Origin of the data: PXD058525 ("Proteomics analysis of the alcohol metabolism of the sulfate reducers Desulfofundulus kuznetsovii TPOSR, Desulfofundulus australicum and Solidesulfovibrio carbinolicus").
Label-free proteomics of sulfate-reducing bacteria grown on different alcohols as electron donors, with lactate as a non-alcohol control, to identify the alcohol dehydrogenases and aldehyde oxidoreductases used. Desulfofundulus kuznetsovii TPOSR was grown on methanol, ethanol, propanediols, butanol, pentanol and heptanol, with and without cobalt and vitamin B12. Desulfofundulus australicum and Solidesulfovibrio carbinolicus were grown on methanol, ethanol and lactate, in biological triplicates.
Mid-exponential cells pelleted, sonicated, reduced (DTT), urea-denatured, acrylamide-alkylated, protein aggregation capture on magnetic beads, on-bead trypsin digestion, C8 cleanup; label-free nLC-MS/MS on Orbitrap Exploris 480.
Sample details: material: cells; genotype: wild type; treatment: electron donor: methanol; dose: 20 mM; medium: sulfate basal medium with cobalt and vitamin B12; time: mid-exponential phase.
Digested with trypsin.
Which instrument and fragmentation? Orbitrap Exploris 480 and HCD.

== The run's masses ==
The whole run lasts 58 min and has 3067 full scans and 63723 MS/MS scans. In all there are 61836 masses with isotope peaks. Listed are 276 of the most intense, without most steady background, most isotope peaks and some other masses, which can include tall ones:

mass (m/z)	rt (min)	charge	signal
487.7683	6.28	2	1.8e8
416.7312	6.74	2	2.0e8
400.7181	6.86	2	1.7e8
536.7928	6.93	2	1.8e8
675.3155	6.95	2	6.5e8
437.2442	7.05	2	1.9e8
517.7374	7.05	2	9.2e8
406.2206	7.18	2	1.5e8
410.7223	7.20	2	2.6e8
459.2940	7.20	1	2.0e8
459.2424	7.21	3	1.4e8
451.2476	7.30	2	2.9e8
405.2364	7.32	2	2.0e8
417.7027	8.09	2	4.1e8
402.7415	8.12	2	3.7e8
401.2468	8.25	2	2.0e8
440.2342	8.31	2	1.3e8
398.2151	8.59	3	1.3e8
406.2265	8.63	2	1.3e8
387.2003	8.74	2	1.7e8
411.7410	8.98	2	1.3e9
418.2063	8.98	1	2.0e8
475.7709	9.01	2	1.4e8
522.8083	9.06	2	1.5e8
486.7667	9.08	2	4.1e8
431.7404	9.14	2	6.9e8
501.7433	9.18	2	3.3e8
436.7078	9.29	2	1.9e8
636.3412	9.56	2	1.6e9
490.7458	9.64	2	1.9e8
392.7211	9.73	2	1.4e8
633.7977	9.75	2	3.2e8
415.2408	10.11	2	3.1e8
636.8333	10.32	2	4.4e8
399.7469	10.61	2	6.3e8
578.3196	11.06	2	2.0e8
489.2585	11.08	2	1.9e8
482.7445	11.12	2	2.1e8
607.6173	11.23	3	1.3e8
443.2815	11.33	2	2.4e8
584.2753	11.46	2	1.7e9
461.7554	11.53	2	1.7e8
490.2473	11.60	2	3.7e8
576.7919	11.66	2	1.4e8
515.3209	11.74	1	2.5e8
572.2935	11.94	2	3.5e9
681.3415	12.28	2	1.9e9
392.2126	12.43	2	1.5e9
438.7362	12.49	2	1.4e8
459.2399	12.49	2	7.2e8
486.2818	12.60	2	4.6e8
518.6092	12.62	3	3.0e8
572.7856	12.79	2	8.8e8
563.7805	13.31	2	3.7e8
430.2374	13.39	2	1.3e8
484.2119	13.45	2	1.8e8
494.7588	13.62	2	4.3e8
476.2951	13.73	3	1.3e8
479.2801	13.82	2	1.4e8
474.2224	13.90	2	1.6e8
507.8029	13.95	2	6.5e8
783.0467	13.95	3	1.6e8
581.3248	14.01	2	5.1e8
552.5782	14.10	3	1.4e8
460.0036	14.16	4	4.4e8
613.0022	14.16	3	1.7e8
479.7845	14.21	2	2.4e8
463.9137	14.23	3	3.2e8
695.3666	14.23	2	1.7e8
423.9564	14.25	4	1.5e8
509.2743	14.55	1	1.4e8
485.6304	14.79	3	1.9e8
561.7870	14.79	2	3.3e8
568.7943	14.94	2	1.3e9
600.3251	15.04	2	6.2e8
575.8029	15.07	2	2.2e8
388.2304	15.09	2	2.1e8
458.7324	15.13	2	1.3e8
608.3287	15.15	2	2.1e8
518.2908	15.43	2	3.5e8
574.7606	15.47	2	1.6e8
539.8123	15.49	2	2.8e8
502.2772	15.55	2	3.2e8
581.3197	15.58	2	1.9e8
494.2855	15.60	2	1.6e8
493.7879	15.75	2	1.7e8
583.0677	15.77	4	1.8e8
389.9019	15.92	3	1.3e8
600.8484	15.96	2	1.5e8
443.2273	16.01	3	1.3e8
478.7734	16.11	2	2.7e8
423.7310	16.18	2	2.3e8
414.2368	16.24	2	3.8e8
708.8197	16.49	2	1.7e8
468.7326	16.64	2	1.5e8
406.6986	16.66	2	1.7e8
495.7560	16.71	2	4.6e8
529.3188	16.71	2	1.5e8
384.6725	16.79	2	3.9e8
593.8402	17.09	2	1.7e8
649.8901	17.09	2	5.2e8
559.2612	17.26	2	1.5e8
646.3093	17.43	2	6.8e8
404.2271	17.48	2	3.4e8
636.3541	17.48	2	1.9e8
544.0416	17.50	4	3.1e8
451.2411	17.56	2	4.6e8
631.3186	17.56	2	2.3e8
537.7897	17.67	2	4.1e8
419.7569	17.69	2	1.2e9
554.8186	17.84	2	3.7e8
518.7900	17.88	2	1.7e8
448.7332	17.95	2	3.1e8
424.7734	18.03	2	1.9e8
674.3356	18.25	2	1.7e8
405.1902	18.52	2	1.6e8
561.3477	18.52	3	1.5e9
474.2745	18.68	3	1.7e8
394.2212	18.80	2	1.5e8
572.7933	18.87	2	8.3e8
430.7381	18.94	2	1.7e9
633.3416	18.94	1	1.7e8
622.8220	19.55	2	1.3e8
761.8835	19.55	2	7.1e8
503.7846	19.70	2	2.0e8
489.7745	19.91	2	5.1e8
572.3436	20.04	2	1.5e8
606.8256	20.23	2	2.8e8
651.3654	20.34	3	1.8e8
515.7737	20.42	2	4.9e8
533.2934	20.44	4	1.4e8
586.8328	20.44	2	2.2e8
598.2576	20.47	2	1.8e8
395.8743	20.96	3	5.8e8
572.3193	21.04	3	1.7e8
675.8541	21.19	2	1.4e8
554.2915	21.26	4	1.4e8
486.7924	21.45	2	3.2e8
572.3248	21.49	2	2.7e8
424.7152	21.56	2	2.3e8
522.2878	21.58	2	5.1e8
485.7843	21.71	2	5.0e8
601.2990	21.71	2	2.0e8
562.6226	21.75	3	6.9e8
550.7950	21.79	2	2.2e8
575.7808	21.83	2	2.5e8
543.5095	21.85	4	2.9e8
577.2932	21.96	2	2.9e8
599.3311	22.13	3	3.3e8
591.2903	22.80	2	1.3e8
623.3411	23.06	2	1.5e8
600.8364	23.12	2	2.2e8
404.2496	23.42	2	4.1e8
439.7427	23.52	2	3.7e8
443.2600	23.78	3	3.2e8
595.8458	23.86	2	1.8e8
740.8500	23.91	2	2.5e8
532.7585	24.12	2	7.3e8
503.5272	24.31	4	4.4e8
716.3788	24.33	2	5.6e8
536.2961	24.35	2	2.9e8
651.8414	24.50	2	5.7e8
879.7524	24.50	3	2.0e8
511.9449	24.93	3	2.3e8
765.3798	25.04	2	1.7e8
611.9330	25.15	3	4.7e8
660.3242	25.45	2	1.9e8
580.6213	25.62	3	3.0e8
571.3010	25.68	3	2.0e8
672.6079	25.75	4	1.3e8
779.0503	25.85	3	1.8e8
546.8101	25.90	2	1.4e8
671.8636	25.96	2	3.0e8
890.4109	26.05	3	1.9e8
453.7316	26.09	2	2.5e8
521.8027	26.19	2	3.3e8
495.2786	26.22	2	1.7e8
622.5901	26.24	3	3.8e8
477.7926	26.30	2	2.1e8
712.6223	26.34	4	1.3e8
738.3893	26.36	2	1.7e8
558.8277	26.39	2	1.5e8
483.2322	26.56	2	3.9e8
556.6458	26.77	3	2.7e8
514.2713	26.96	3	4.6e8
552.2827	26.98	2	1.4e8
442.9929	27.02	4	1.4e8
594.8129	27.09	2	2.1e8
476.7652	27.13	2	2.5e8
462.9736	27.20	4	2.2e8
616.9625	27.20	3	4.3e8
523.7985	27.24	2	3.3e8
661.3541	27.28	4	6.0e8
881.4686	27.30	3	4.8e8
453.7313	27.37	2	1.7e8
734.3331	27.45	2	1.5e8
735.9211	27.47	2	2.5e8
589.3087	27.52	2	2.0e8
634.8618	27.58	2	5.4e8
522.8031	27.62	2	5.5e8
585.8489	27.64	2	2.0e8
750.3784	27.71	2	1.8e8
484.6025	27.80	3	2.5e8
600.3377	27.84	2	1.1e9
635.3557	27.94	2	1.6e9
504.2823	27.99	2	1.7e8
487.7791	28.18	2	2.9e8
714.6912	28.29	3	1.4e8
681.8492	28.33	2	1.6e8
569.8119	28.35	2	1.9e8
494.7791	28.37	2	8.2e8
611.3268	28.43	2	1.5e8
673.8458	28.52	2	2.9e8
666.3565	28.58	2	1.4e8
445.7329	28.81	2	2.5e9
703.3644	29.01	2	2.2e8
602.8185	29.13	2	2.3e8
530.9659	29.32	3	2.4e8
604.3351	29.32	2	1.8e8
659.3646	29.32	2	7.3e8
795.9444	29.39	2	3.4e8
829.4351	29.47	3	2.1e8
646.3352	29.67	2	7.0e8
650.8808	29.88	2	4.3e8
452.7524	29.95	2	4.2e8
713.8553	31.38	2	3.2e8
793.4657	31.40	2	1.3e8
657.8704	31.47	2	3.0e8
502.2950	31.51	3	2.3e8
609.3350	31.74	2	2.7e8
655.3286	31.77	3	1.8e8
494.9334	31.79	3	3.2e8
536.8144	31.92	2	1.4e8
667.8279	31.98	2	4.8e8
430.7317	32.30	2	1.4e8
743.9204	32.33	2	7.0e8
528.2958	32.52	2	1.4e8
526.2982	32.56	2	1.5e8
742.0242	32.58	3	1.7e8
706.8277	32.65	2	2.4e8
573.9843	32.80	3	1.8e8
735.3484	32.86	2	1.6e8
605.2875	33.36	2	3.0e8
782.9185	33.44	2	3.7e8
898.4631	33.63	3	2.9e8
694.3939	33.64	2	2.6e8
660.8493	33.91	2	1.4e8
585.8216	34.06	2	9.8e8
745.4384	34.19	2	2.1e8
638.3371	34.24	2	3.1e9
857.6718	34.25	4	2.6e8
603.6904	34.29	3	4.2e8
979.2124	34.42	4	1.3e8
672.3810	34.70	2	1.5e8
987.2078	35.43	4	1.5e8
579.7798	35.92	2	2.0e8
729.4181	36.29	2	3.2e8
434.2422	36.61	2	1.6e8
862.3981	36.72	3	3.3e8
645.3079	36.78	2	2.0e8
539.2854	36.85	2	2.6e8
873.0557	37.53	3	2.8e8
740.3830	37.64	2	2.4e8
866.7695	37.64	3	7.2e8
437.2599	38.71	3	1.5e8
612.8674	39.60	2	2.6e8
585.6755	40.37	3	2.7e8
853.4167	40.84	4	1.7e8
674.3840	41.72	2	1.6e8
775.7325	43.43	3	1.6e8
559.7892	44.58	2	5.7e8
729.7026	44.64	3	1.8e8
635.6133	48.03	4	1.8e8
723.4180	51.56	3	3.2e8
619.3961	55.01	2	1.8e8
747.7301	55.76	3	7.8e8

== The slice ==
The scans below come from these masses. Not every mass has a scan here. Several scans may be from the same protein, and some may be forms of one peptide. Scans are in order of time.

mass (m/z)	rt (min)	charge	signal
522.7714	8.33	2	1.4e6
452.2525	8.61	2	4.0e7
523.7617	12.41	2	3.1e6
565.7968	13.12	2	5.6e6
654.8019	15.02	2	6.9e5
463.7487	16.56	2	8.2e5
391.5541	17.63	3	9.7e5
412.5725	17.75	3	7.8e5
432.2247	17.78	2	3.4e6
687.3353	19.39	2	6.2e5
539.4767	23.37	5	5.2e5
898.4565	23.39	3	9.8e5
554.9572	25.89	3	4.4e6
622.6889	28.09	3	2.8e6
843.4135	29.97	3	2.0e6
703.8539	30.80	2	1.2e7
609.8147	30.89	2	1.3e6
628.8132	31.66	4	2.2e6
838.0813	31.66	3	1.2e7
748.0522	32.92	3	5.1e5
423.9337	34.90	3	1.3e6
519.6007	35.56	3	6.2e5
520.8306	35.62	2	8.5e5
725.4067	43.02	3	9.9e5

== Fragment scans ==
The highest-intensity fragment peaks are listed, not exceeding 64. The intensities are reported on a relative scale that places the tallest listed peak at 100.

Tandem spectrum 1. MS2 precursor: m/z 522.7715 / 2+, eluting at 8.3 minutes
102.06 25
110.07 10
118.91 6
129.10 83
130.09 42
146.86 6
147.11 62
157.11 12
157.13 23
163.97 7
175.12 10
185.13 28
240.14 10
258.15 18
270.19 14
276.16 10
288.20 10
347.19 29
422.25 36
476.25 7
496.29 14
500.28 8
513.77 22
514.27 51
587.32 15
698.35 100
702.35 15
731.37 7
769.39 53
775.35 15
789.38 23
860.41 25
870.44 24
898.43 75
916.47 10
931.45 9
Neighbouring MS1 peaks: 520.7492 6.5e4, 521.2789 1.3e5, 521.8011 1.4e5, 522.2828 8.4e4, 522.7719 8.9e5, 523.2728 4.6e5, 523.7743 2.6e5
Peptide candidates:
- RLPESDAEK | high
Protein: tRNA(5-methylaminomethyl-2-thiouridylate) methyltransferase (C3Y92_01510, A0A4P6HGC1, Solidesulfovibrio carbinolicus)
Peak identities: 147.11: y1 | 276.16: y2 | 347.19: y3 | 775.35: y7 | 270.19: b2 | 496.29: b4 | 698.35: b6 | 769.39: b7 | 898.43: b8 | 129.10: y1-H2O | 130.09: y1-NH3 | 258.15: y2-H2O | 240.14: b4-NH3++ | 870.44: a8 | 102.06: Imm-E

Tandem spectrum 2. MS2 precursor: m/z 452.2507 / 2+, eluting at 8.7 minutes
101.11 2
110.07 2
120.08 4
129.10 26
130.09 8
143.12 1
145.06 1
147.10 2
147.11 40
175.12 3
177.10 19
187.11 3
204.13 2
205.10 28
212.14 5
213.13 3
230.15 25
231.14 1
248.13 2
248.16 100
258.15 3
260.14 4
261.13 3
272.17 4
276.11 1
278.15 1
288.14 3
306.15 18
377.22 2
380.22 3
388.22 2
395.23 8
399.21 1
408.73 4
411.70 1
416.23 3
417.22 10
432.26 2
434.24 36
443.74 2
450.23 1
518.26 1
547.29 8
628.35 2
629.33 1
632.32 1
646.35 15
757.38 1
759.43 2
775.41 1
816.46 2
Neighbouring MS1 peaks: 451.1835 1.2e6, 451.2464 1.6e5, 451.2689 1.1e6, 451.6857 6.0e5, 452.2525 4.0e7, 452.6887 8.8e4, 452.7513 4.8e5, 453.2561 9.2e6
Peptide candidates:
- SGLVDREK | high
Protein: tRNA(5-methylaminomethyl-2-thiouridylate) methyltransferase (C3Y92_01510, A0A4P6HGC1, Solidesulfovibrio carbinolicus)
Peak identities: 147.11: y1 | 432.26: y3 | 547.29: y4 | 646.35: y5 | 759.43: y6 | 380.22: y6++ | 816.46: y7 | 408.73: y7++ | 145.06: b2 | 258.15: b3 | 628.35: b6 | 757.38: b7 | 129.10: y1-H2O | 130.09: y1-NH3 | 629.33: y5-NH3 | 230.15: a3 | 443.74: prec-NH3++ | 101.11: Imm-K

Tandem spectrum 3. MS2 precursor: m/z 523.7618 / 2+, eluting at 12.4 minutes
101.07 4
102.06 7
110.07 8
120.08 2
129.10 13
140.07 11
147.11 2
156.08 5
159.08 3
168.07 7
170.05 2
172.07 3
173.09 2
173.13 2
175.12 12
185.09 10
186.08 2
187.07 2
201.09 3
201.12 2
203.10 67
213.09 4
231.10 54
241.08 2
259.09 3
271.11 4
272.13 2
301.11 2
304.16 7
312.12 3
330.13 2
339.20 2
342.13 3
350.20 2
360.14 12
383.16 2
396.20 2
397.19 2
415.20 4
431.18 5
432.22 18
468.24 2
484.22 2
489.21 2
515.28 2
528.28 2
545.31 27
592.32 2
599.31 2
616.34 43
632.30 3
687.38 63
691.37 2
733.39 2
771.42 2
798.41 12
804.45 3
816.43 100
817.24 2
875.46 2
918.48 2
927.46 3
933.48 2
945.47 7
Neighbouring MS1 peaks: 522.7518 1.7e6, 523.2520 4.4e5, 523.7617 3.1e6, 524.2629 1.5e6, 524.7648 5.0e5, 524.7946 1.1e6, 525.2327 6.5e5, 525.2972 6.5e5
Peptide candidates:
- TEEAALQER | high
Protein: DUF3795 domain-containing protein (C3Y92_12150, A0A4P6HPC1, Solidesulfovibrio carbinolicus)
Peak identities: 175.12: y1 | 304.16: y2 | 432.22: y3 | 545.31: y4 | 616.34: y5 | 687.38: y6 | 816.43: y7 | 945.47: y8 | 231.10: b2 | 360.14: b3 | 431.18: b4 | 415.20: y3-NH3 | 528.28: y4-NH3 | 599.31: y5-NH3 | 798.41: y7-H2O | 927.46: y8-H2O | 213.09: b2-H2O | 342.13: b3-H2O | 203.10: a2 | 173.09: internal-EA-CO | 201.09: internal-EA | 241.08: internal-EE-H2O | 259.09: internal-EE | 272.13: internal-EAA | 312.12: internal-EEA-H2O | 330.13: internal-EEA | 101.07: Imm-Q | 102.06: Imm-E

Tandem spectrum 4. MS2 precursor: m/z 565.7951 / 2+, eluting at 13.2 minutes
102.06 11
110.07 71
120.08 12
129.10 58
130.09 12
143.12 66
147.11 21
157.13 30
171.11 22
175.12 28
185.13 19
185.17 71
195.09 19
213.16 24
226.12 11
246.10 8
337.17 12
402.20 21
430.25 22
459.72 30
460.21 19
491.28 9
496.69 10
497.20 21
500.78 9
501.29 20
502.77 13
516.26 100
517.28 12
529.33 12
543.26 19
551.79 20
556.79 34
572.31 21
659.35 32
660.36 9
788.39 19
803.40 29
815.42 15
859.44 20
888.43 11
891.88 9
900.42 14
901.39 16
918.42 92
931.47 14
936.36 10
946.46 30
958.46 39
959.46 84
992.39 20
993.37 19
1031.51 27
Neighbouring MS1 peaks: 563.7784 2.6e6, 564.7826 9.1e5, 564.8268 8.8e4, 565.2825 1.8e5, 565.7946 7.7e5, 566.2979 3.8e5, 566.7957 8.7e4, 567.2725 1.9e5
Peptide candidates:
- ALSAESAAPTGR | high
Protein: Ribosomal protein uS12 methylthiotransferase RimO (rimO, A0A4V0YQE2, Solidesulfovibrio carbinolicus)
Peak identities: 175.12: y1 | 430.25: y4 | 501.29: y5 | 572.31: y6 | 659.35: y7 | 788.39: y8 | 859.44: y9 | 946.46: y10 | 185.13: b2 | 157.13: a2 | 556.79: prec-H2O++ | 102.06: Imm-E

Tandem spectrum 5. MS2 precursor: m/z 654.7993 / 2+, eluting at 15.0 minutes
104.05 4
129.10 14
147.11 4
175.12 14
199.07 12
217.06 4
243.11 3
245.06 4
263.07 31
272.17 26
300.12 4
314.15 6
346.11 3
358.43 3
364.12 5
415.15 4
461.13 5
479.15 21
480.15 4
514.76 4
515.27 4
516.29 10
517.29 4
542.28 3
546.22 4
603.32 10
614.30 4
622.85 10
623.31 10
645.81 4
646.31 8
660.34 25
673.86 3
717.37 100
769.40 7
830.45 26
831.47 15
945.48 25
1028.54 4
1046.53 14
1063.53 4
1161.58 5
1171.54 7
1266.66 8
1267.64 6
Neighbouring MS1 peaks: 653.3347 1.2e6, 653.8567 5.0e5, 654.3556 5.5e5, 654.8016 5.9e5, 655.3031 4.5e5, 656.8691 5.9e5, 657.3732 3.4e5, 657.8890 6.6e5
Peptide candidates:
- DM[+15.9949]TEEAALQER | very low
Protein: DUF3795 domain-containing protein (C3Y92_12150, A0A4P6HPC1, Solidesulfovibrio carbinolicus), if the peptide is right
Peak identities: 175.12: y1 | 945.48: y8 | 263.07: b2 | 364.12: b3 | 199.07: b2-CH4SO | 245.06: b2-H2O | 300.12: b3-CH4SO | 346.11: b3-H2O | 104.05: Imm-M
Another precursor seems to contribute: M[+15.9949]NTDLGGSGGNLR (2+, m/z 654.31): 516.29: y5 | 603.32: y6 | 660.34: y7 | 717.37: y8 | 830.45: y9 | 1046.53: y11

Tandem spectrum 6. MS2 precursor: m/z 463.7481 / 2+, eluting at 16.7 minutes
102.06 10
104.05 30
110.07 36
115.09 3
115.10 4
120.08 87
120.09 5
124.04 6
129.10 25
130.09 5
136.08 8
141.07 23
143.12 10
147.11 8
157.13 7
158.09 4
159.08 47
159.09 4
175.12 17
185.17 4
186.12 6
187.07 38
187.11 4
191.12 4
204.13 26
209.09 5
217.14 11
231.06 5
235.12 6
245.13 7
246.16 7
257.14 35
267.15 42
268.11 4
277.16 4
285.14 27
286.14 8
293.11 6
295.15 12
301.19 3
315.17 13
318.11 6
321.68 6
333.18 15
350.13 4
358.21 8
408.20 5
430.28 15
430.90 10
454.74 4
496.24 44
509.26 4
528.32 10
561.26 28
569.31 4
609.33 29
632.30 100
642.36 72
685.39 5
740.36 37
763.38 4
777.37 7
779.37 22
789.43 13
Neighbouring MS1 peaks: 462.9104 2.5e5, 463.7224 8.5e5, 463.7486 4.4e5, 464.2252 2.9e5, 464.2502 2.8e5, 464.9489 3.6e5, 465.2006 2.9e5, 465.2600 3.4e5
Peptide candidates:
- HFPDAALR | fairly high
Protein: Ribosomal protein uS12 methylthiotransferase RimO (rimO, A0A4V0YQE2, Solidesulfovibrio carbinolicus)
Peak identities: 175.12: y1 | 430.28: y4 | 642.36: y6 | 321.68: y6++ | 789.43: y7 | 285.14: b2 | 158.09: y1-NH3 | 257.14: a2 | 454.74: prec-H2O++ | 110.07: Imm-H | 120.08: Imm-F
Another precursor seems to contribute: GEVIAVGPGK (2+, m/z 463.77): 147.11: y1 | 187.07: b2 | 204.13: y2 | 286.14: b3 | 301.19: y3 | 358.21: y4 | 528.32: y6

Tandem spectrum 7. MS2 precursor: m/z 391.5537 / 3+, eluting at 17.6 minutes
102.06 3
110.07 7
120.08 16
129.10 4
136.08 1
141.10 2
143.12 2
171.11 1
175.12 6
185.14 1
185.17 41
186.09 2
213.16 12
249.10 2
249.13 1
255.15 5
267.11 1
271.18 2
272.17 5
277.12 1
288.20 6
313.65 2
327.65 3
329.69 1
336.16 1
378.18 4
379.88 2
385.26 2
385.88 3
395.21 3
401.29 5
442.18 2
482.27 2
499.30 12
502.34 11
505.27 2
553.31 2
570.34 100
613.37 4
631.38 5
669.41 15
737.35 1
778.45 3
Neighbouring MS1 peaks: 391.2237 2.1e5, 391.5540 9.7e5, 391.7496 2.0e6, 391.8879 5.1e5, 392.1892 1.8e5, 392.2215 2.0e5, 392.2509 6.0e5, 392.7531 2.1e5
Peptide candidates:
- KEHFETLLR | high
Protein: Ribosomal protein uS12 methylthiotransferase RimO (rimO, A0A4V0YQE2, Solidesulfovibrio carbinolicus)
Peak identities: 175.12: y1 | 288.20: y2 | 401.29: y3 | 502.34: y4 | 631.38: y5 | 778.45: y6 | 395.21: b3 | 336.16: b5++ | 271.18: y2-NH3 | 613.37: y5-H2O | 378.18: b3-NH3 | 327.65: b5-NH3++ | 385.88: prec-NH3+++ | 102.06: Imm-E | 110.07: Imm-H | 120.08: Imm-F
Another precursor seems to contribute: LVANIPR (2+, m/z 391.75): 213.16: b2 | 272.17: y2 | 385.26: y3 | 499.30: y4 | 570.34: y5 | 669.41: y6

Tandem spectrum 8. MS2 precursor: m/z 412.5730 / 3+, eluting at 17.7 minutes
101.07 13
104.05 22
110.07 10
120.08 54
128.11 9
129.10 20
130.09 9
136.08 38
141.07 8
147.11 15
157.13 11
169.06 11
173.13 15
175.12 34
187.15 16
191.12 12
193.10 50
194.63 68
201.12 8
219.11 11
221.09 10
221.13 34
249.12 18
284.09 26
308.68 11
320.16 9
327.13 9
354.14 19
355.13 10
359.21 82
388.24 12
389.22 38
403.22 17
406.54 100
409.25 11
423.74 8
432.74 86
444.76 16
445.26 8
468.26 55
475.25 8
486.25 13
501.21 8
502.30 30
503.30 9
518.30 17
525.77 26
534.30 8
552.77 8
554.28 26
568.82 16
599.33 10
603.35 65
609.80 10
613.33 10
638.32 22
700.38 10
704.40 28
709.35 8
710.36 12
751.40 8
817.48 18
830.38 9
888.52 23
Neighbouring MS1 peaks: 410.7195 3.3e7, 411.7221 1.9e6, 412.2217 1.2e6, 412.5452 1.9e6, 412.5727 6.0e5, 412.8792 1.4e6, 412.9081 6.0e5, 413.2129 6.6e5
Peptide candidates:
- VTFALTKEQAK | high
Protein: Glycoside hydrolase (C3Y92_03655, A0A4P6HIM4, Solidesulfovibrio carbinolicus)
Peak identities: 147.11: y1 | 475.25: y4 | 603.35: y5 | 704.40: y6 | 817.48: y7 | 409.25: y7++ | 888.52: y8 | 444.76: y8++ | 518.30: y9++ | 568.82: y10++ | 201.12: b2 | 129.10: y1-H2O | 130.09: y1-NH3 | 173.13: a2 | 320.16: internal-TFA | 101.07: Imm-Q | 120.08: Imm-F

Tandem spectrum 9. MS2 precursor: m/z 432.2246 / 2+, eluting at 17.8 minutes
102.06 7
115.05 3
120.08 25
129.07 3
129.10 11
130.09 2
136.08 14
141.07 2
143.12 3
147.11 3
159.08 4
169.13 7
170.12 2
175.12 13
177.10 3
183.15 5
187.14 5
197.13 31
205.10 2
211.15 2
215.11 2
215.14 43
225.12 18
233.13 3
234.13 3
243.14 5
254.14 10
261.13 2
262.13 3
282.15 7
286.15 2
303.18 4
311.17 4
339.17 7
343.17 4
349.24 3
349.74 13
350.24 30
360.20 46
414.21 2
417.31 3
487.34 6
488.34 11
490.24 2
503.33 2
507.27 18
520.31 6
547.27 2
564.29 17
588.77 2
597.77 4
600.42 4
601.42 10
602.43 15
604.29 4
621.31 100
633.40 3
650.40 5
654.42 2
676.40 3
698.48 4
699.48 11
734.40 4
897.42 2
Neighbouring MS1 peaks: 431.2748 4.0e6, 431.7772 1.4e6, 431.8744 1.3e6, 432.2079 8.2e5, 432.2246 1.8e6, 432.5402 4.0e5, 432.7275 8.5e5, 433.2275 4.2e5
Peptide candidates:
- ELGGFGQR | high
Protein: DUF3795 domain-containing protein (C3Y92_12150, A0A4P6HPC1, Solidesulfovibrio carbinolicus)
Peak identities: 175.12: y1 | 303.18: y2 | 360.20: y3 | 507.27: y4 | 254.14: y4++ | 564.29: y5 | 621.31: y6 | 734.40: y7 | 243.14: b2 | 286.15: y2-NH3 | 343.17: y3-NH3 | 490.24: y4-NH3 | 547.27: y5-NH3 | 604.29: y6-NH3 | 225.12: b2-H2O | 282.15: b3-H2O | 339.17: b4-H2O | 102.06: a1 | 215.14: a2 | 115.05: internal-GG | 177.10: internal-GF-CO | 205.10: internal-GF | 120.08: Imm-F

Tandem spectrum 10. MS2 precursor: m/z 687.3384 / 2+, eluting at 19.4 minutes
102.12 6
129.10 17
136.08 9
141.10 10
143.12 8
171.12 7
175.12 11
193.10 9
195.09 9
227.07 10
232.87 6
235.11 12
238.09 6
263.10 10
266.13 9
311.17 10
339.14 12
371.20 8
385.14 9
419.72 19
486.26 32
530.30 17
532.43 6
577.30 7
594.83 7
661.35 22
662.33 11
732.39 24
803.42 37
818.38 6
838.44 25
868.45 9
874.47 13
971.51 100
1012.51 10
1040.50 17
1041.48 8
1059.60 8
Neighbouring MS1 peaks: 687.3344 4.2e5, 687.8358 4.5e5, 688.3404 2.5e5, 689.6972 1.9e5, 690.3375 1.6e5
Peptide candidates:
- EDGTPAAAMAGQVR | fairly high
Protein: Ribosomal protein uS12 methylthiotransferase RimO (rimO, A0A4V0YQE2, Solidesulfovibrio carbinolicus)
Peak identities: 175.12: y1 | 530.30: y5 | 661.35: y6 | 732.39: y7 | 803.42: y8 | 874.47: y9 | 971.51: y10 | 486.26: y10++ | 227.07: b2-H2O | 385.14: b4-H2O | 311.17: internal-PAAA

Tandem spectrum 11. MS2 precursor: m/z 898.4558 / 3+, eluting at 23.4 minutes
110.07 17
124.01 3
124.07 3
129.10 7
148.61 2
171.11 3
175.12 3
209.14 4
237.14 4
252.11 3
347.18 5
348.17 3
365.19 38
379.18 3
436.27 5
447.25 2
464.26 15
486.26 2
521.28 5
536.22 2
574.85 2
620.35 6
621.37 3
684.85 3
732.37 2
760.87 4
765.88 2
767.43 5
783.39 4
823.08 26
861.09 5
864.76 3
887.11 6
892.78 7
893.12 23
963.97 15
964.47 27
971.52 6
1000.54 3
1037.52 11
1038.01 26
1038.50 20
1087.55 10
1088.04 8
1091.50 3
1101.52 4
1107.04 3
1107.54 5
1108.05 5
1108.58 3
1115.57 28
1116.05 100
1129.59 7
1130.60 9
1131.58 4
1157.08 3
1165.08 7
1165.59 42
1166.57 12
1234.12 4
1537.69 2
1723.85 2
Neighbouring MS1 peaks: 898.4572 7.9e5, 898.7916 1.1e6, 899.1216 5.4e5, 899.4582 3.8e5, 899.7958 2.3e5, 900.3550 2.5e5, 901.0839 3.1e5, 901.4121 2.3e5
Compared with scan 10, this peptide measures about 1319.68 Da heavier. Shared peaks include scan 10's y1, y10 and y10++.
Peptide candidates:
- LNHVGVFPYHREDGTPAAAMAGQVR | fairly high
Protein: Ribosomal protein uS12 methylthiotransferase RimO (rimO, A0A4V0YQE2, Solidesulfovibrio carbinolicus)
Peak identities: 175.12: y1 | 732.37: y7 | 971.52: y10 | 486.26: y10++ | 1129.59: y12 | 963.97: y18++ | 1037.52: y19++ | 1115.57: y21++ | 1165.08: y22++ | 365.19: b3 | 464.26: b4 | 521.28: b5 | 620.35: b6 | 767.43: b7 | 1107.04: y21-NH3++ | 347.18: b3-H2O | 348.17: b3-NH3 | 436.27: a4 | 892.78: prec-NH3+++ | 110.07: Imm-H | 893.12: prec-NH3+++ isotope | 964.47: y18++ isotope | 1107.54: y21-NH3++ isotope | 1130.60: y12 isotope

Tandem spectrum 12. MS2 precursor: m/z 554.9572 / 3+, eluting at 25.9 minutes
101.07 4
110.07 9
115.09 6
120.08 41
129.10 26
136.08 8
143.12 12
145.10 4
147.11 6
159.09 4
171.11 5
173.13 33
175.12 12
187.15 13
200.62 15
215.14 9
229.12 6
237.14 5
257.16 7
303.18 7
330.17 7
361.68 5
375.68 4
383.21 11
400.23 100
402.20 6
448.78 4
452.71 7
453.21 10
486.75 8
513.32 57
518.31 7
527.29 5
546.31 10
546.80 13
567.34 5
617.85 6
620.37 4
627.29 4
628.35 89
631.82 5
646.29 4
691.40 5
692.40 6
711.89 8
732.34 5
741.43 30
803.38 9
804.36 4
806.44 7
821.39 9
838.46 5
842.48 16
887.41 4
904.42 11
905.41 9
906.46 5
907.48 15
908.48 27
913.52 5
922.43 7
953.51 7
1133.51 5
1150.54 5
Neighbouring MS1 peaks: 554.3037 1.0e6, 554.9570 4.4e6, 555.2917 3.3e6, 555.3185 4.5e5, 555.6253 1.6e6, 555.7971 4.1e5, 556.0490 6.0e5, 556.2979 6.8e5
Peptide candidates:
- QKDGSFSATLDLPAGR | high
Protein: Glycoside hydrolase (C3Y92_03655, A0A4P6HIM4, Solidesulfovibrio carbinolicus)
Peak identities: 175.12: y1 | 303.18: y3 | 400.23: y4 | 200.62: y4++ | 513.32: y5 | 628.35: y6 | 741.43: y7 | 842.48: y8 | 913.52: y9 | 257.16: b2 | 375.68: b7++ | 821.39: b8 | 922.43: b9 | 1150.54: b11 | 383.21: y4-NH3 | 646.29: b6-NH3 | 732.34: b7-H2O | 803.38: b8-H2O | 804.36: b8-NH3 | 402.20: b8-H2O++ | 904.42: b9-H2O | 905.41: b9-NH3 | 452.71: b9-H2O++ | 453.21: b9-NH3++ | 1133.51: b11-NH3 | 101.07: a1 | 187.15: internal-TL-CO | 215.14: internal-TL | 229.12: internal-LD | 330.17: internal-TLD | 120.08: Imm-F

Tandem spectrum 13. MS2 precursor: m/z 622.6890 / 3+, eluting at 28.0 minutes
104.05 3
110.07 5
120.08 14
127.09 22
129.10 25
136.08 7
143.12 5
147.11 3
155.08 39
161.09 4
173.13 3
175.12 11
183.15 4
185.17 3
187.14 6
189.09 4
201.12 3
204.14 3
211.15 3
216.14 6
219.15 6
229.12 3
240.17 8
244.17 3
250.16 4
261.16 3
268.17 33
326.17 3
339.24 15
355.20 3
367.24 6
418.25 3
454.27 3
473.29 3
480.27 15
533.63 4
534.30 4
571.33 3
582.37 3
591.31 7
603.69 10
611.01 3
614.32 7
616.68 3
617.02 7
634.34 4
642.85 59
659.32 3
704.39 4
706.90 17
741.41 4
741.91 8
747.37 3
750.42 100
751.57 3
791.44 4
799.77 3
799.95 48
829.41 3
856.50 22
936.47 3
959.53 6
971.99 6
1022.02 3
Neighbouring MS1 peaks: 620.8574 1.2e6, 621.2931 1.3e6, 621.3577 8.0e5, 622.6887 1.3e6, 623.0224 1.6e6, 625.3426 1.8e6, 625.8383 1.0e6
Peptide candidates:
- GPLVSKPLDALVEESRR | high
Protein: Ribosomal protein uS12 methylthiotransferase RimO (rimO, A0A4V0YQE2, Solidesulfovibrio carbinolicus)
Peak identities: 175.12: y1 | 418.25: y3 | 959.53: y8 | 480.27: y8++ | 642.85: y11++ | 706.90: y12++ | 750.42: y13++ | 799.95: y14++ | 856.50: y15++ | 571.33: y15+++ | 603.69: y16+++ | 155.08: b2 | 268.17: b3 | 367.24: b4 | 454.27: b5 | 582.37: b6 | 659.32: y5-NH3 | 634.34: y11-NH3++ | 741.41: y13-H2O++ | 741.91: y13-NH3++ | 791.44: y14-NH3++ | 250.16: b3-H2O | 127.09: a2 | 240.17: a3 | 339.24: a4 | 616.68: prec-H2O+++ | 617.02: prec-NH3+++ | 183.15: internal-PL-CO | 201.12: internal-LD-CO | 211.15: internal-PL | 216.14: internal-SK | 229.12: internal-LD | 326.17: internal-PLD

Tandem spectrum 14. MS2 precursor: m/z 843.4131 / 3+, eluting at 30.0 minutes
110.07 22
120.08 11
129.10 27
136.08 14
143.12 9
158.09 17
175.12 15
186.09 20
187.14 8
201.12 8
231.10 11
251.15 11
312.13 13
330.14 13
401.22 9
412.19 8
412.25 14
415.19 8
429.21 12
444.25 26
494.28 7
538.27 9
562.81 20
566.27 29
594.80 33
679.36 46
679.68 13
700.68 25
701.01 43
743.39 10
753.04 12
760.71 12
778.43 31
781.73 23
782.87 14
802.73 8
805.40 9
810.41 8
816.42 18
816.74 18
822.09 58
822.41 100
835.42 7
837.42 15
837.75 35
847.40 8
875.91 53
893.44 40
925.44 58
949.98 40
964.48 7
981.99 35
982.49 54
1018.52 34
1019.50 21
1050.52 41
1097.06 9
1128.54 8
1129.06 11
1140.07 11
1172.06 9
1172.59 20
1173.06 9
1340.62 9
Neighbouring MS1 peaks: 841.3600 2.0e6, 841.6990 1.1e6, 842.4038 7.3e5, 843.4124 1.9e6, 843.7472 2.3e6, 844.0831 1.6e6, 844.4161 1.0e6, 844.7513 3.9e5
Peptide candidates:
- NASGVHLVGEFNDWDVAAAPM[+15.9949]RR | high
Protein: Glycoside hydrolase (C3Y92_03655, A0A4P6HIM4, Solidesulfovibrio carbinolicus)
Peak identities: 175.12: y1 | 444.25: y8++ | 594.80: y10++ | 782.87: y13++ | 847.40: y14++ | 875.91: y15++ | 925.44: y16++ | 981.99: y17++ | 1050.52: y18++ | 1172.06: y21++ | 805.40: y22+++ | 186.09: b2 | 330.14: b4 | 429.21: b5 | 566.27: b6 | 679.36: b7 | 778.43: b8 | 964.48: b10 | 1340.62: b13 | 412.25: y8-CH4SO++ | 562.81: y10-CH4SO++ | 893.44: y16-CH4SO++ | 949.98: y17-CH4SO++ | 1018.52: y18-CH4SO++ | 312.13: b4-H2O | 412.19: b5-NH3 | 158.09: a2 | 538.27: a6 | 822.09: prec-CH4SO+++ | 837.42: prec-H2O+++ | 251.15: internal-HL | 110.07: Imm-H | 120.08: Imm-F | 822.41: prec-CH4SO+++ isotope | 837.75: prec-H2O+++ isotope | 982.49: y17++ isotope

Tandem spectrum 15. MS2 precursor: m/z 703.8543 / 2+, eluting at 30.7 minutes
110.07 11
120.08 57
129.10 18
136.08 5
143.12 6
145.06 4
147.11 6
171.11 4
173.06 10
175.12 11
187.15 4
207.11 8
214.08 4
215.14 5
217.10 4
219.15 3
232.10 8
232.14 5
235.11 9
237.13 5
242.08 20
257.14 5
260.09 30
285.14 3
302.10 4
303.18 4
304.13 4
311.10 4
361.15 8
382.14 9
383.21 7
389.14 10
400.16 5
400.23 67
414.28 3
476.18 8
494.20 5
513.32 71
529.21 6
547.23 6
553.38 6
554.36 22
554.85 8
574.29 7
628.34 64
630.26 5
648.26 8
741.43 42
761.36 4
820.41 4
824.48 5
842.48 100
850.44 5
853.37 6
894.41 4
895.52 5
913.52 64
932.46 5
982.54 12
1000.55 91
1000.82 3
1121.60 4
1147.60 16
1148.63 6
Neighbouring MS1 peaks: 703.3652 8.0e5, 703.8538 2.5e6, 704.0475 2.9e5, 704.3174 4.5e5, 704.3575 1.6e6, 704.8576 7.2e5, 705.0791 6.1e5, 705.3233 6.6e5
Relative to scan 12, the neutral mass is about 256.16 Da lighter. Shared peaks include scan 12's y1, y3, y4, y5, y6, y7, y8 and y9.
Peptide candidates:
- DGSFSATLDLPAGR | high
Protein: Glycoside hydrolase (C3Y92_03655, A0A4P6HIM4, Solidesulfovibrio carbinolicus)
Peak identities: 175.12: y1 | 232.14: y2 | 303.18: y3 | 400.23: y4 | 513.32: y5 | 628.34: y6 | 741.43: y7 | 842.48: y8 | 913.52: y9 | 1000.55: y10 | 173.06: b2 | 260.09: b3 | 383.21: y4-NH3 | 982.54: y10-H2O | 242.08: b3-H2O | 389.14: b4-H2O | 476.18: b5-H2O | 648.26: b7-H2O | 145.06: a2 | 232.10: a3 | 187.15: internal-TL-CO | 207.11: internal-SF-CO | 215.14: internal-TL | 217.10: internal-SF-H2O | 235.11: internal-SF | 120.08: Imm-F

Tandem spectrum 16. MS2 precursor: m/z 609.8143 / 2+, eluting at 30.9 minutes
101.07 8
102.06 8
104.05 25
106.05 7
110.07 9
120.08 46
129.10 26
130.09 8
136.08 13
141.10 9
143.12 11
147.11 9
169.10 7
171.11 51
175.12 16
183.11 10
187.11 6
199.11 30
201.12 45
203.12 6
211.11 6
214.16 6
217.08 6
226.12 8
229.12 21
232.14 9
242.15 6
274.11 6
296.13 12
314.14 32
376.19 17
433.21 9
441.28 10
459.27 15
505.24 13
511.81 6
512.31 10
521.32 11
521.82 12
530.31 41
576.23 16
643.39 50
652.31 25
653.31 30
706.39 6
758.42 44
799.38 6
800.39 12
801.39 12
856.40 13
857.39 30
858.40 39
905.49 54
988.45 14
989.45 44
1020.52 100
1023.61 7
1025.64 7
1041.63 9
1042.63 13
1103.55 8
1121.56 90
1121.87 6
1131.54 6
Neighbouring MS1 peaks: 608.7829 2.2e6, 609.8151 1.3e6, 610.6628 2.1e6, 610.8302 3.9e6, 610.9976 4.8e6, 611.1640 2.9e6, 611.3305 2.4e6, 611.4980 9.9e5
Peptide candidates:
- PTDFDLANIGR | high
Protein: tRNA(5-methylaminomethyl-2-thiouridylate) methyltransferase (C3Y92_01510, A0A4P6HGC1, Solidesulfovibrio carbinolicus)
Peak identities: 175.12: y1 | 232.14: y2 | 459.27: y4 | 530.31: y5 | 643.39: y6 | 758.42: y7 | 905.49: y8 | 1020.52: y9 | 1121.56: y10 | 199.11: b2 | 314.14: b3 | 576.23: b5 | 1103.55: y10-H2O | 296.13: b3-H2O | 171.11: a2 | 201.12: internal-DL-CO | 217.08: internal-TD | 229.12: internal-DL | 120.08: Imm-F

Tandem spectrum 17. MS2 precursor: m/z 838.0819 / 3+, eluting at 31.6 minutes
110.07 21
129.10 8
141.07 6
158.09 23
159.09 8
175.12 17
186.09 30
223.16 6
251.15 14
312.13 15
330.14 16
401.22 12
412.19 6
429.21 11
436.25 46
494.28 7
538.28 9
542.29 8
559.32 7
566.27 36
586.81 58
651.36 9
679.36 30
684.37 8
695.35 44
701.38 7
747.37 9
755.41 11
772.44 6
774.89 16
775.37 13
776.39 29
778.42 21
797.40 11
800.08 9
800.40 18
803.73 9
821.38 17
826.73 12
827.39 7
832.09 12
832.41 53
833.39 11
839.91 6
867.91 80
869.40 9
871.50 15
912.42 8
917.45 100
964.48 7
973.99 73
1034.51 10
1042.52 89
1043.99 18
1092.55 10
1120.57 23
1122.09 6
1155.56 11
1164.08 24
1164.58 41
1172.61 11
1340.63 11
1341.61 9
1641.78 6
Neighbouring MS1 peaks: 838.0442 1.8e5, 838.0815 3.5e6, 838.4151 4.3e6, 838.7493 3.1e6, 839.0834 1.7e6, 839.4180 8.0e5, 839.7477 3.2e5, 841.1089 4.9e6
Compared with scan 14, the neutral mass is about 15.99 Da lighter. Shared peaks include that scan's b4, b5, b6, b7, b8, b10, b13 and y1. Moved by the same mass, divided by the ion's charge: that scan's y8++ to 436.25, y10++ to 586.81, y13++ to 774.89, y15++ to 867.91, y16++ to 917.45.
Peptide candidates:
- NASGVHLVGEFNDWDVAAAPMRR | high
Protein: Glycoside hydrolase (C3Y92_03655, A0A4P6HIM4, Solidesulfovibrio carbinolicus)
Peak identities: 175.12: y1 | 559.32: y4 | 701.38: y6 | 772.44: y7 | 871.50: y8 | 436.25: y8++ | 1172.61: y10 | 586.81: y10++ | 774.89: y13++ | 867.91: y15++ | 917.45: y16++ | 973.99: y17++ | 1042.52: y18++ | 1120.57: y20++ | 1164.08: y21++ | 776.39: y21+++ | 186.09: b2 | 330.14: b4 | 429.21: b5 | 566.27: b6 | 679.36: b7 | 778.42: b8 | 964.48: b10 | 1340.63: b13 | 821.38: b15++ | 542.29: y4-NH3 | 684.37: y6-NH3 | 755.41: y7-NH3 | 1155.56: y10-NH3 | 312.13: b4-H2O | 412.19: b5-NH3 | 158.09: a2 | 401.22: a5 | 538.28: a6 | 651.36: a7 | 832.41: prec-NH3+++ | 223.16: internal-HL-CO | 251.15: internal-HL | 110.07: Imm-H | 159.09: Imm-W | 1164.58: y21++ isotope

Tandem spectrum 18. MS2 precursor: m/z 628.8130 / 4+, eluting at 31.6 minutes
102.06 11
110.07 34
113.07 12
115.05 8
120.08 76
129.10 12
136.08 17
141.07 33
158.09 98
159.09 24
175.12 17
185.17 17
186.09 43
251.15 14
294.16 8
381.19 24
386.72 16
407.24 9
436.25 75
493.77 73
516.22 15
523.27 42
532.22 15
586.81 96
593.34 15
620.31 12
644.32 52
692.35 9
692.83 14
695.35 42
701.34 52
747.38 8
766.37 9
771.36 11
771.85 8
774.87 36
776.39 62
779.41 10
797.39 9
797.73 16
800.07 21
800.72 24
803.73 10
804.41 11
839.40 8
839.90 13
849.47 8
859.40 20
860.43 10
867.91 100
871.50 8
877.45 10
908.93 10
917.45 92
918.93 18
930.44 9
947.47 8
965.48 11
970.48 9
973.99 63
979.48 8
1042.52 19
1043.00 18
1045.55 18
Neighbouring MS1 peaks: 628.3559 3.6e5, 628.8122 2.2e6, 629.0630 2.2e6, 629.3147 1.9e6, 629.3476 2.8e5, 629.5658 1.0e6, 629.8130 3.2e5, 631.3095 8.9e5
Same neutral mass as scan 17, at another charge and at about the same time. Recurring here: scan 17's y8++, y10++, y13++, y15++, y16++, y17++, y18++ and y21+++.
Peptide candidates:
- NASGVHLVGEFNDWDVAAAPMRR | high
Protein: Glycoside hydrolase (C3Y92_03655, A0A4P6HIM4, Solidesulfovibrio carbinolicus)
Peak identities: 175.12: y1 | 386.72: y7++ | 871.50: y8 | 436.25: y8++ | 493.77: y9++ | 586.81: y10++ | 644.32: y11++ | 701.34: y12++ | 774.87: y13++ | 839.40: y14++ | 867.91: y15++ | 917.45: y16++ | 973.99: y17++ | 1042.52: y18++ | 695.35: y18+++ | 747.38: y20+++ | 776.39: y21+++ | 800.07: y22+++ | 186.09: b2 | 692.83: y12-NH3++ | 766.37: y13-NH3++ | 859.40: y15-NH3++ | 908.93: y16-NH3++ | 947.47: b10-NH3 | 158.09: a2 | 251.15: internal-HL | 294.16: internal-GVH | 381.19: internal-SGVH | 407.24: internal-GVHL | 102.06: Imm-E | 110.07: Imm-H | 120.08: Imm-F | 159.09: Imm-W | 839.90: y14++ isotope

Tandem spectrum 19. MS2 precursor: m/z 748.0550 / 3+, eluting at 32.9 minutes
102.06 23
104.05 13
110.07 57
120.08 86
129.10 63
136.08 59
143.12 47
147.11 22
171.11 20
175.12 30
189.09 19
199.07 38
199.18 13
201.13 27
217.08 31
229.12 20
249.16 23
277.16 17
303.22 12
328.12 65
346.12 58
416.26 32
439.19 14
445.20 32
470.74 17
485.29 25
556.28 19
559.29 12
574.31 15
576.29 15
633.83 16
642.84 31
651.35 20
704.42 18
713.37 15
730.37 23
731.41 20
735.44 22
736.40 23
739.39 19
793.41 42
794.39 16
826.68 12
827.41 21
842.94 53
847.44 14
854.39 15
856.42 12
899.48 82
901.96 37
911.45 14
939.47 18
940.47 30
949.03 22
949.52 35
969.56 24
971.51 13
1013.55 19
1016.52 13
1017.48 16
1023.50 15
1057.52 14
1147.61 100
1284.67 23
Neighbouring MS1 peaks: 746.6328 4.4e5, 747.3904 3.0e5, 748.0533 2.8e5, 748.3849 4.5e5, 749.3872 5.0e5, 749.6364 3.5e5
Peptide candidates:
- DTEVLVDSVHPEWPGLHVGR | fairly high
Protein: Ribosomal protein uS12 methylthiotransferase RimO (rimO, A0A4V0YQE2, Solidesulfovibrio carbinolicus)
Peak identities: 175.12: y1 | 735.44: y7 | 1147.61: y10 | 574.31: y10++ | 1284.67: y11 | 642.84: y11++ | 793.41: y14++ | 842.94: y15++ | 899.48: y16++ | 949.03: y17++ | 1013.55: y18++ | 217.08: b2 | 346.12: b3 | 445.20: b4 | 633.83: y11-H2O++ | 199.07: b2-H2O | 328.12: b3-H2O | 940.47: b9-H2O | 189.09: a2 | 143.12: internal-GL-CO | 171.11: internal-GL | 201.13: internal-EV-CO | 229.12: internal-EV | 439.19: internal-DSVH | 102.06: Imm-E | 110.07: Imm-H

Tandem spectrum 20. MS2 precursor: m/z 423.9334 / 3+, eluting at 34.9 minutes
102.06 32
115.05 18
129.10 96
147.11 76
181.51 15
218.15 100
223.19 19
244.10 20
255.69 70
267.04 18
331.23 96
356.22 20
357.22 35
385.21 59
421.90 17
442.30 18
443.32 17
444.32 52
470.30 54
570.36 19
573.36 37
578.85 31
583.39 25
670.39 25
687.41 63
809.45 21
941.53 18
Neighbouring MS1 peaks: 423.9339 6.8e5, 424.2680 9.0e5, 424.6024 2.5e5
Peptide candidates:
- IKDILNELLAK | high
Protein: ATP-dependent Clp protease proteolytic subunit (clpP, A0A1M6IYQ1, Desulfofundulus thermosubterraneus)
Peak identities: 147.11: y1 | 218.15: y2 | 331.23: y3 | 444.32: y4 | 573.36: y5 | 687.41: y6 | 578.85: y10++ | 470.30: b4 | 583.39: b5 | 129.10: y1-H2O | 809.45: b7-NH3 | 442.30: a4 | 244.10: internal-NE | 102.06: Imm-E

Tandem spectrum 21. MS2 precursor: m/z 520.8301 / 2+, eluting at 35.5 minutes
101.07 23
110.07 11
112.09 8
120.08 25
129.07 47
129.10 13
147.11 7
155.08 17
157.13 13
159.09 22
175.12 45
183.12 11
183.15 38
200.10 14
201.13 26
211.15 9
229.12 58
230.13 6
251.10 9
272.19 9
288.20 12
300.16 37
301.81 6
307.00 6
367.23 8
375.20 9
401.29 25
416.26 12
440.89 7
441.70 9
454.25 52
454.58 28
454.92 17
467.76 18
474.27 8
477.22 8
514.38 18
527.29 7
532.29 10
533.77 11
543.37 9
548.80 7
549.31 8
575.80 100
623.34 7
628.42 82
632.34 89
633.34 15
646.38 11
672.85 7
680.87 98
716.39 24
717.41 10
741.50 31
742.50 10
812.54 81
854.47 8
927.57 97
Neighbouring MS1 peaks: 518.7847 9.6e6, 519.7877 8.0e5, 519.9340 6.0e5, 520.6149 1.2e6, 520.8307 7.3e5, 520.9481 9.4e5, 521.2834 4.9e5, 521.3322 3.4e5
Peptide candidates:
- IDALNIIIR | high
Protein: tRNA(5-methylaminomethyl-2-thiouridylate) methyltransferase (C3Y92_01510, A0A4P6HGC1, Solidesulfovibrio carbinolicus)
Peak identities: 175.12: y1 | 288.20: y2 | 401.29: y3 | 514.38: y4 | 628.42: y5 | 741.50: y6 | 812.54: y7 | 927.57: y8 | 229.12: b2 | 300.16: b3 | 527.29: b5 | 623.34: b6-NH3 | 201.13: a2 | 112.09: Imm-R-NH3

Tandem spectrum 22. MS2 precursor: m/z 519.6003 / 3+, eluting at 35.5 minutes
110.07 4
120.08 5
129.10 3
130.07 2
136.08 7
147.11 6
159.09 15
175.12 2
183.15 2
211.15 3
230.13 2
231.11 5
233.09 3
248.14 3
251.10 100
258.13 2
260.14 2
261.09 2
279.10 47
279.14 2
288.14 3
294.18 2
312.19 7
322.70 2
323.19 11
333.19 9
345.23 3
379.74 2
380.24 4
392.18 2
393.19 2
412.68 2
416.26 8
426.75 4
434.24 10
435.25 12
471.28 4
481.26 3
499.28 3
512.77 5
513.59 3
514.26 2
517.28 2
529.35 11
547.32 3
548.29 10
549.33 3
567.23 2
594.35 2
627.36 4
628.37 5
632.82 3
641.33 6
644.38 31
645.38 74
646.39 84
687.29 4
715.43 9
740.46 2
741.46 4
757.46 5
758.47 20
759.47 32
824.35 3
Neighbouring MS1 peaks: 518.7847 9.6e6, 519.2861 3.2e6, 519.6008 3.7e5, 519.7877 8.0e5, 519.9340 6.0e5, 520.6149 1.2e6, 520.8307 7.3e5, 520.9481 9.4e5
Peptide candidates:
- QFWAGDHWLAIGR | high
Protein: tRNA(5-methylaminomethyl-2-thiouridylate) methyltransferase (C3Y92_01510, A0A4P6HGC1, Solidesulfovibrio carbinolicus)
Peak identities: 175.12: y1 | 345.23: y3 | 416.26: y4 | 529.35: y5 | 715.43: y6 | 426.75: y7++ | 512.77: y9++ | 548.29: y10++ | 641.33: y11++ | 632.82: y11-NH3++ | 258.13: b2-H2O | 687.29: b6-H2O | 824.35: b7-H2O | 412.68: b7-H2O++ | 248.14: a2 | 513.59: prec-H2O+++ | 110.07: Imm-H | 120.08: Imm-F | 159.09: Imm-W
Another precursor seems to contribute: DYLPLTWK (2+, m/z 518.28): 147.11: y1 | 279.10: b2 | 333.19: y2 | 392.18: b3 | 434.24: y3 | 547.32: y4 | 644.38: y5 | 757.46: y6

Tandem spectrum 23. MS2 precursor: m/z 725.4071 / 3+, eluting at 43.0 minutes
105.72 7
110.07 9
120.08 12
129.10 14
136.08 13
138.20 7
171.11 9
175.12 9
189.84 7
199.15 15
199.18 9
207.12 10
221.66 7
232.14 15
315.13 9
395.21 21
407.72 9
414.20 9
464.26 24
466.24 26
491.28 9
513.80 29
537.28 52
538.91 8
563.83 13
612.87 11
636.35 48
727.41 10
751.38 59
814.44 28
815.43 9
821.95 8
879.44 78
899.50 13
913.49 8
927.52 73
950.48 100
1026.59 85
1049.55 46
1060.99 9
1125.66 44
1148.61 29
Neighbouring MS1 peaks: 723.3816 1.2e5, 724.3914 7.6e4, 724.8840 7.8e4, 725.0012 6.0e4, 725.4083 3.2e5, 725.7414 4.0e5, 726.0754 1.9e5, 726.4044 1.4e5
Peptide candidates:
- LLDKGASELVVVAQDVAAYGR | high
Protein: Ribosomal protein uS12 methylthiotransferase RimO (rimO, A0A4V0YQE2, Solidesulfovibrio carbinolicus)
Peak identities: 175.12: y1 | 232.14: y2 | 395.21: y3 | 466.24: y4 | 537.28: y5 | 636.35: y6 | 751.38: y7 | 879.44: y8 | 950.48: y9 | 1049.55: y10 | 1148.61: y11 | 814.44: b8 | 407.72: b8++ | 927.52: b9 | 464.26: b9++ | 1026.59: b10 | 513.80: b10++ | 1125.66: b11 | 612.87: b12++ | 815.43: y16-H2O++ | 199.18: a2 | 171.11: internal-VA | 199.15: internal-VV | 414.20: internal-VAQD | 136.08: Imm-Y

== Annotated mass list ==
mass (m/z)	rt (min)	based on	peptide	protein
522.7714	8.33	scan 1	RLPESDAEK	tRNA(5-methylaminomethyl-2-thiouridylate) methyltransferase (A0A4P6HGC1)
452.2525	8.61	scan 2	SGLVDREK	tRNA(5-methylaminomethyl-2-thiouridylate) methyltransferase (A0A4P6HGC1)
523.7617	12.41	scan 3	TEEAALQER	DUF3795 domain-containing protein (A0A4P6HPC1)
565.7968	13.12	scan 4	ALSAESAAPTGR	rimO
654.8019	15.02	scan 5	DM[+15.9949]TEEAALQER (only a guess)	DUF3795 domain-containing protein (A0A4P6HPC1), if the peptide is right
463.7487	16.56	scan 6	HFPDAALR	rimO
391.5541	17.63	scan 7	KEHFETLLR	rimO
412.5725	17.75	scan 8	VTFALTKEQAK	Glycoside hydrolase (A0A4P6HIM4)
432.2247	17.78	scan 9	ELGGFGQR	DUF3795 domain-containing protein (A0A4P6HPC1)
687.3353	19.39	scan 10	EDGTPAAAMAGQVR	rimO
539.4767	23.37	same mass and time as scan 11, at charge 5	LNHVGVFPYHREDGTPAAAMAGQVR	rimO
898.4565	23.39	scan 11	LNHVGVFPYHREDGTPAAAMAGQVR	rimO
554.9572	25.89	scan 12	QKDGSFSATLDLPAGR	Glycoside hydrolase (A0A4P6HIM4)
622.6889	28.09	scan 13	GPLVSKPLDALVEESRR	rimO
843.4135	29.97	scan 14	NASGVHLVGEFNDWDVAAAPM[+15.9949]RR	Glycoside hydrolase (A0A4P6HIM4)
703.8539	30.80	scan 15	DGSFSATLDLPAGR	Glycoside hydrolase (A0A4P6HIM4)
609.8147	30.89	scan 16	PTDFDLANIGR	tRNA(5-methylaminomethyl-2-thiouridylate) methyltransferase (A0A4P6HGC1)
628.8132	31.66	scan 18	NASGVHLVGEFNDWDVAAAPMRR	Glycoside hydrolase (A0A4P6HIM4)
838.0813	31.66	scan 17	NASGVHLVGEFNDWDVAAAPMRR	Glycoside hydrolase (A0A4P6HIM4)
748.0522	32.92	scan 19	DTEVLVDSVHPEWPGLHVGR	rimO
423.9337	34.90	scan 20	IKDILNELLAK	clpP
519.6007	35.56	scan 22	QFWAGDHWLAIGR	tRNA(5-methylaminomethyl-2-thiouridylate) methyltransferase (A0A4P6HGC1)
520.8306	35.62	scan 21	IDALNIIIR	tRNA(5-methylaminomethyl-2-thiouridylate) methyltransferase (A0A4P6HGC1)
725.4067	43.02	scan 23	LLDKGASELVVVAQDVAAYGR	rimO

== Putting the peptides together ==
- Scans 1, 2, 16, 21 and 22: 5 peptides of tRNA(5-methylaminomethyl-2-thiouridylate) methyltransferase (C3Y92_01510, A0A4P6HGC1, Solidesulfovibrio carbinolicus). These scans cover residues 123-131, 147-163 and 217-240 of its 355 residues.
- Scans 3 and 9: 2 peptides of DUF3795 domain-containing protein (C3Y92_12150, A0A4P6HPC1, Solidesulfovibrio carbinolicus). These scans cover residues 4-12 and 41-48 of its 150 residues. Scan 5 may belong here too.
- Scans 4, 6, 7, 10, 11, 13, 19 and 23: 8 peptides of Ribosomal protein uS12 methylthiotransferase RimO (rimO, A0A4V0YQE2, Solidesulfovibrio carbinolicus). These scans cover residues 119-130, 161-198, 284-291, 303-311, 318-342 and 372-391 of its 432 residues.
- Scans 8, 12, 14, 15, 17 and 18: 4 peptides of Glycoside hydrolase (C3Y92_03655, A0A4P6HIM4, Solidesulfovibrio carbinolicus). These scans cover residues 16-65 of its 102 residues.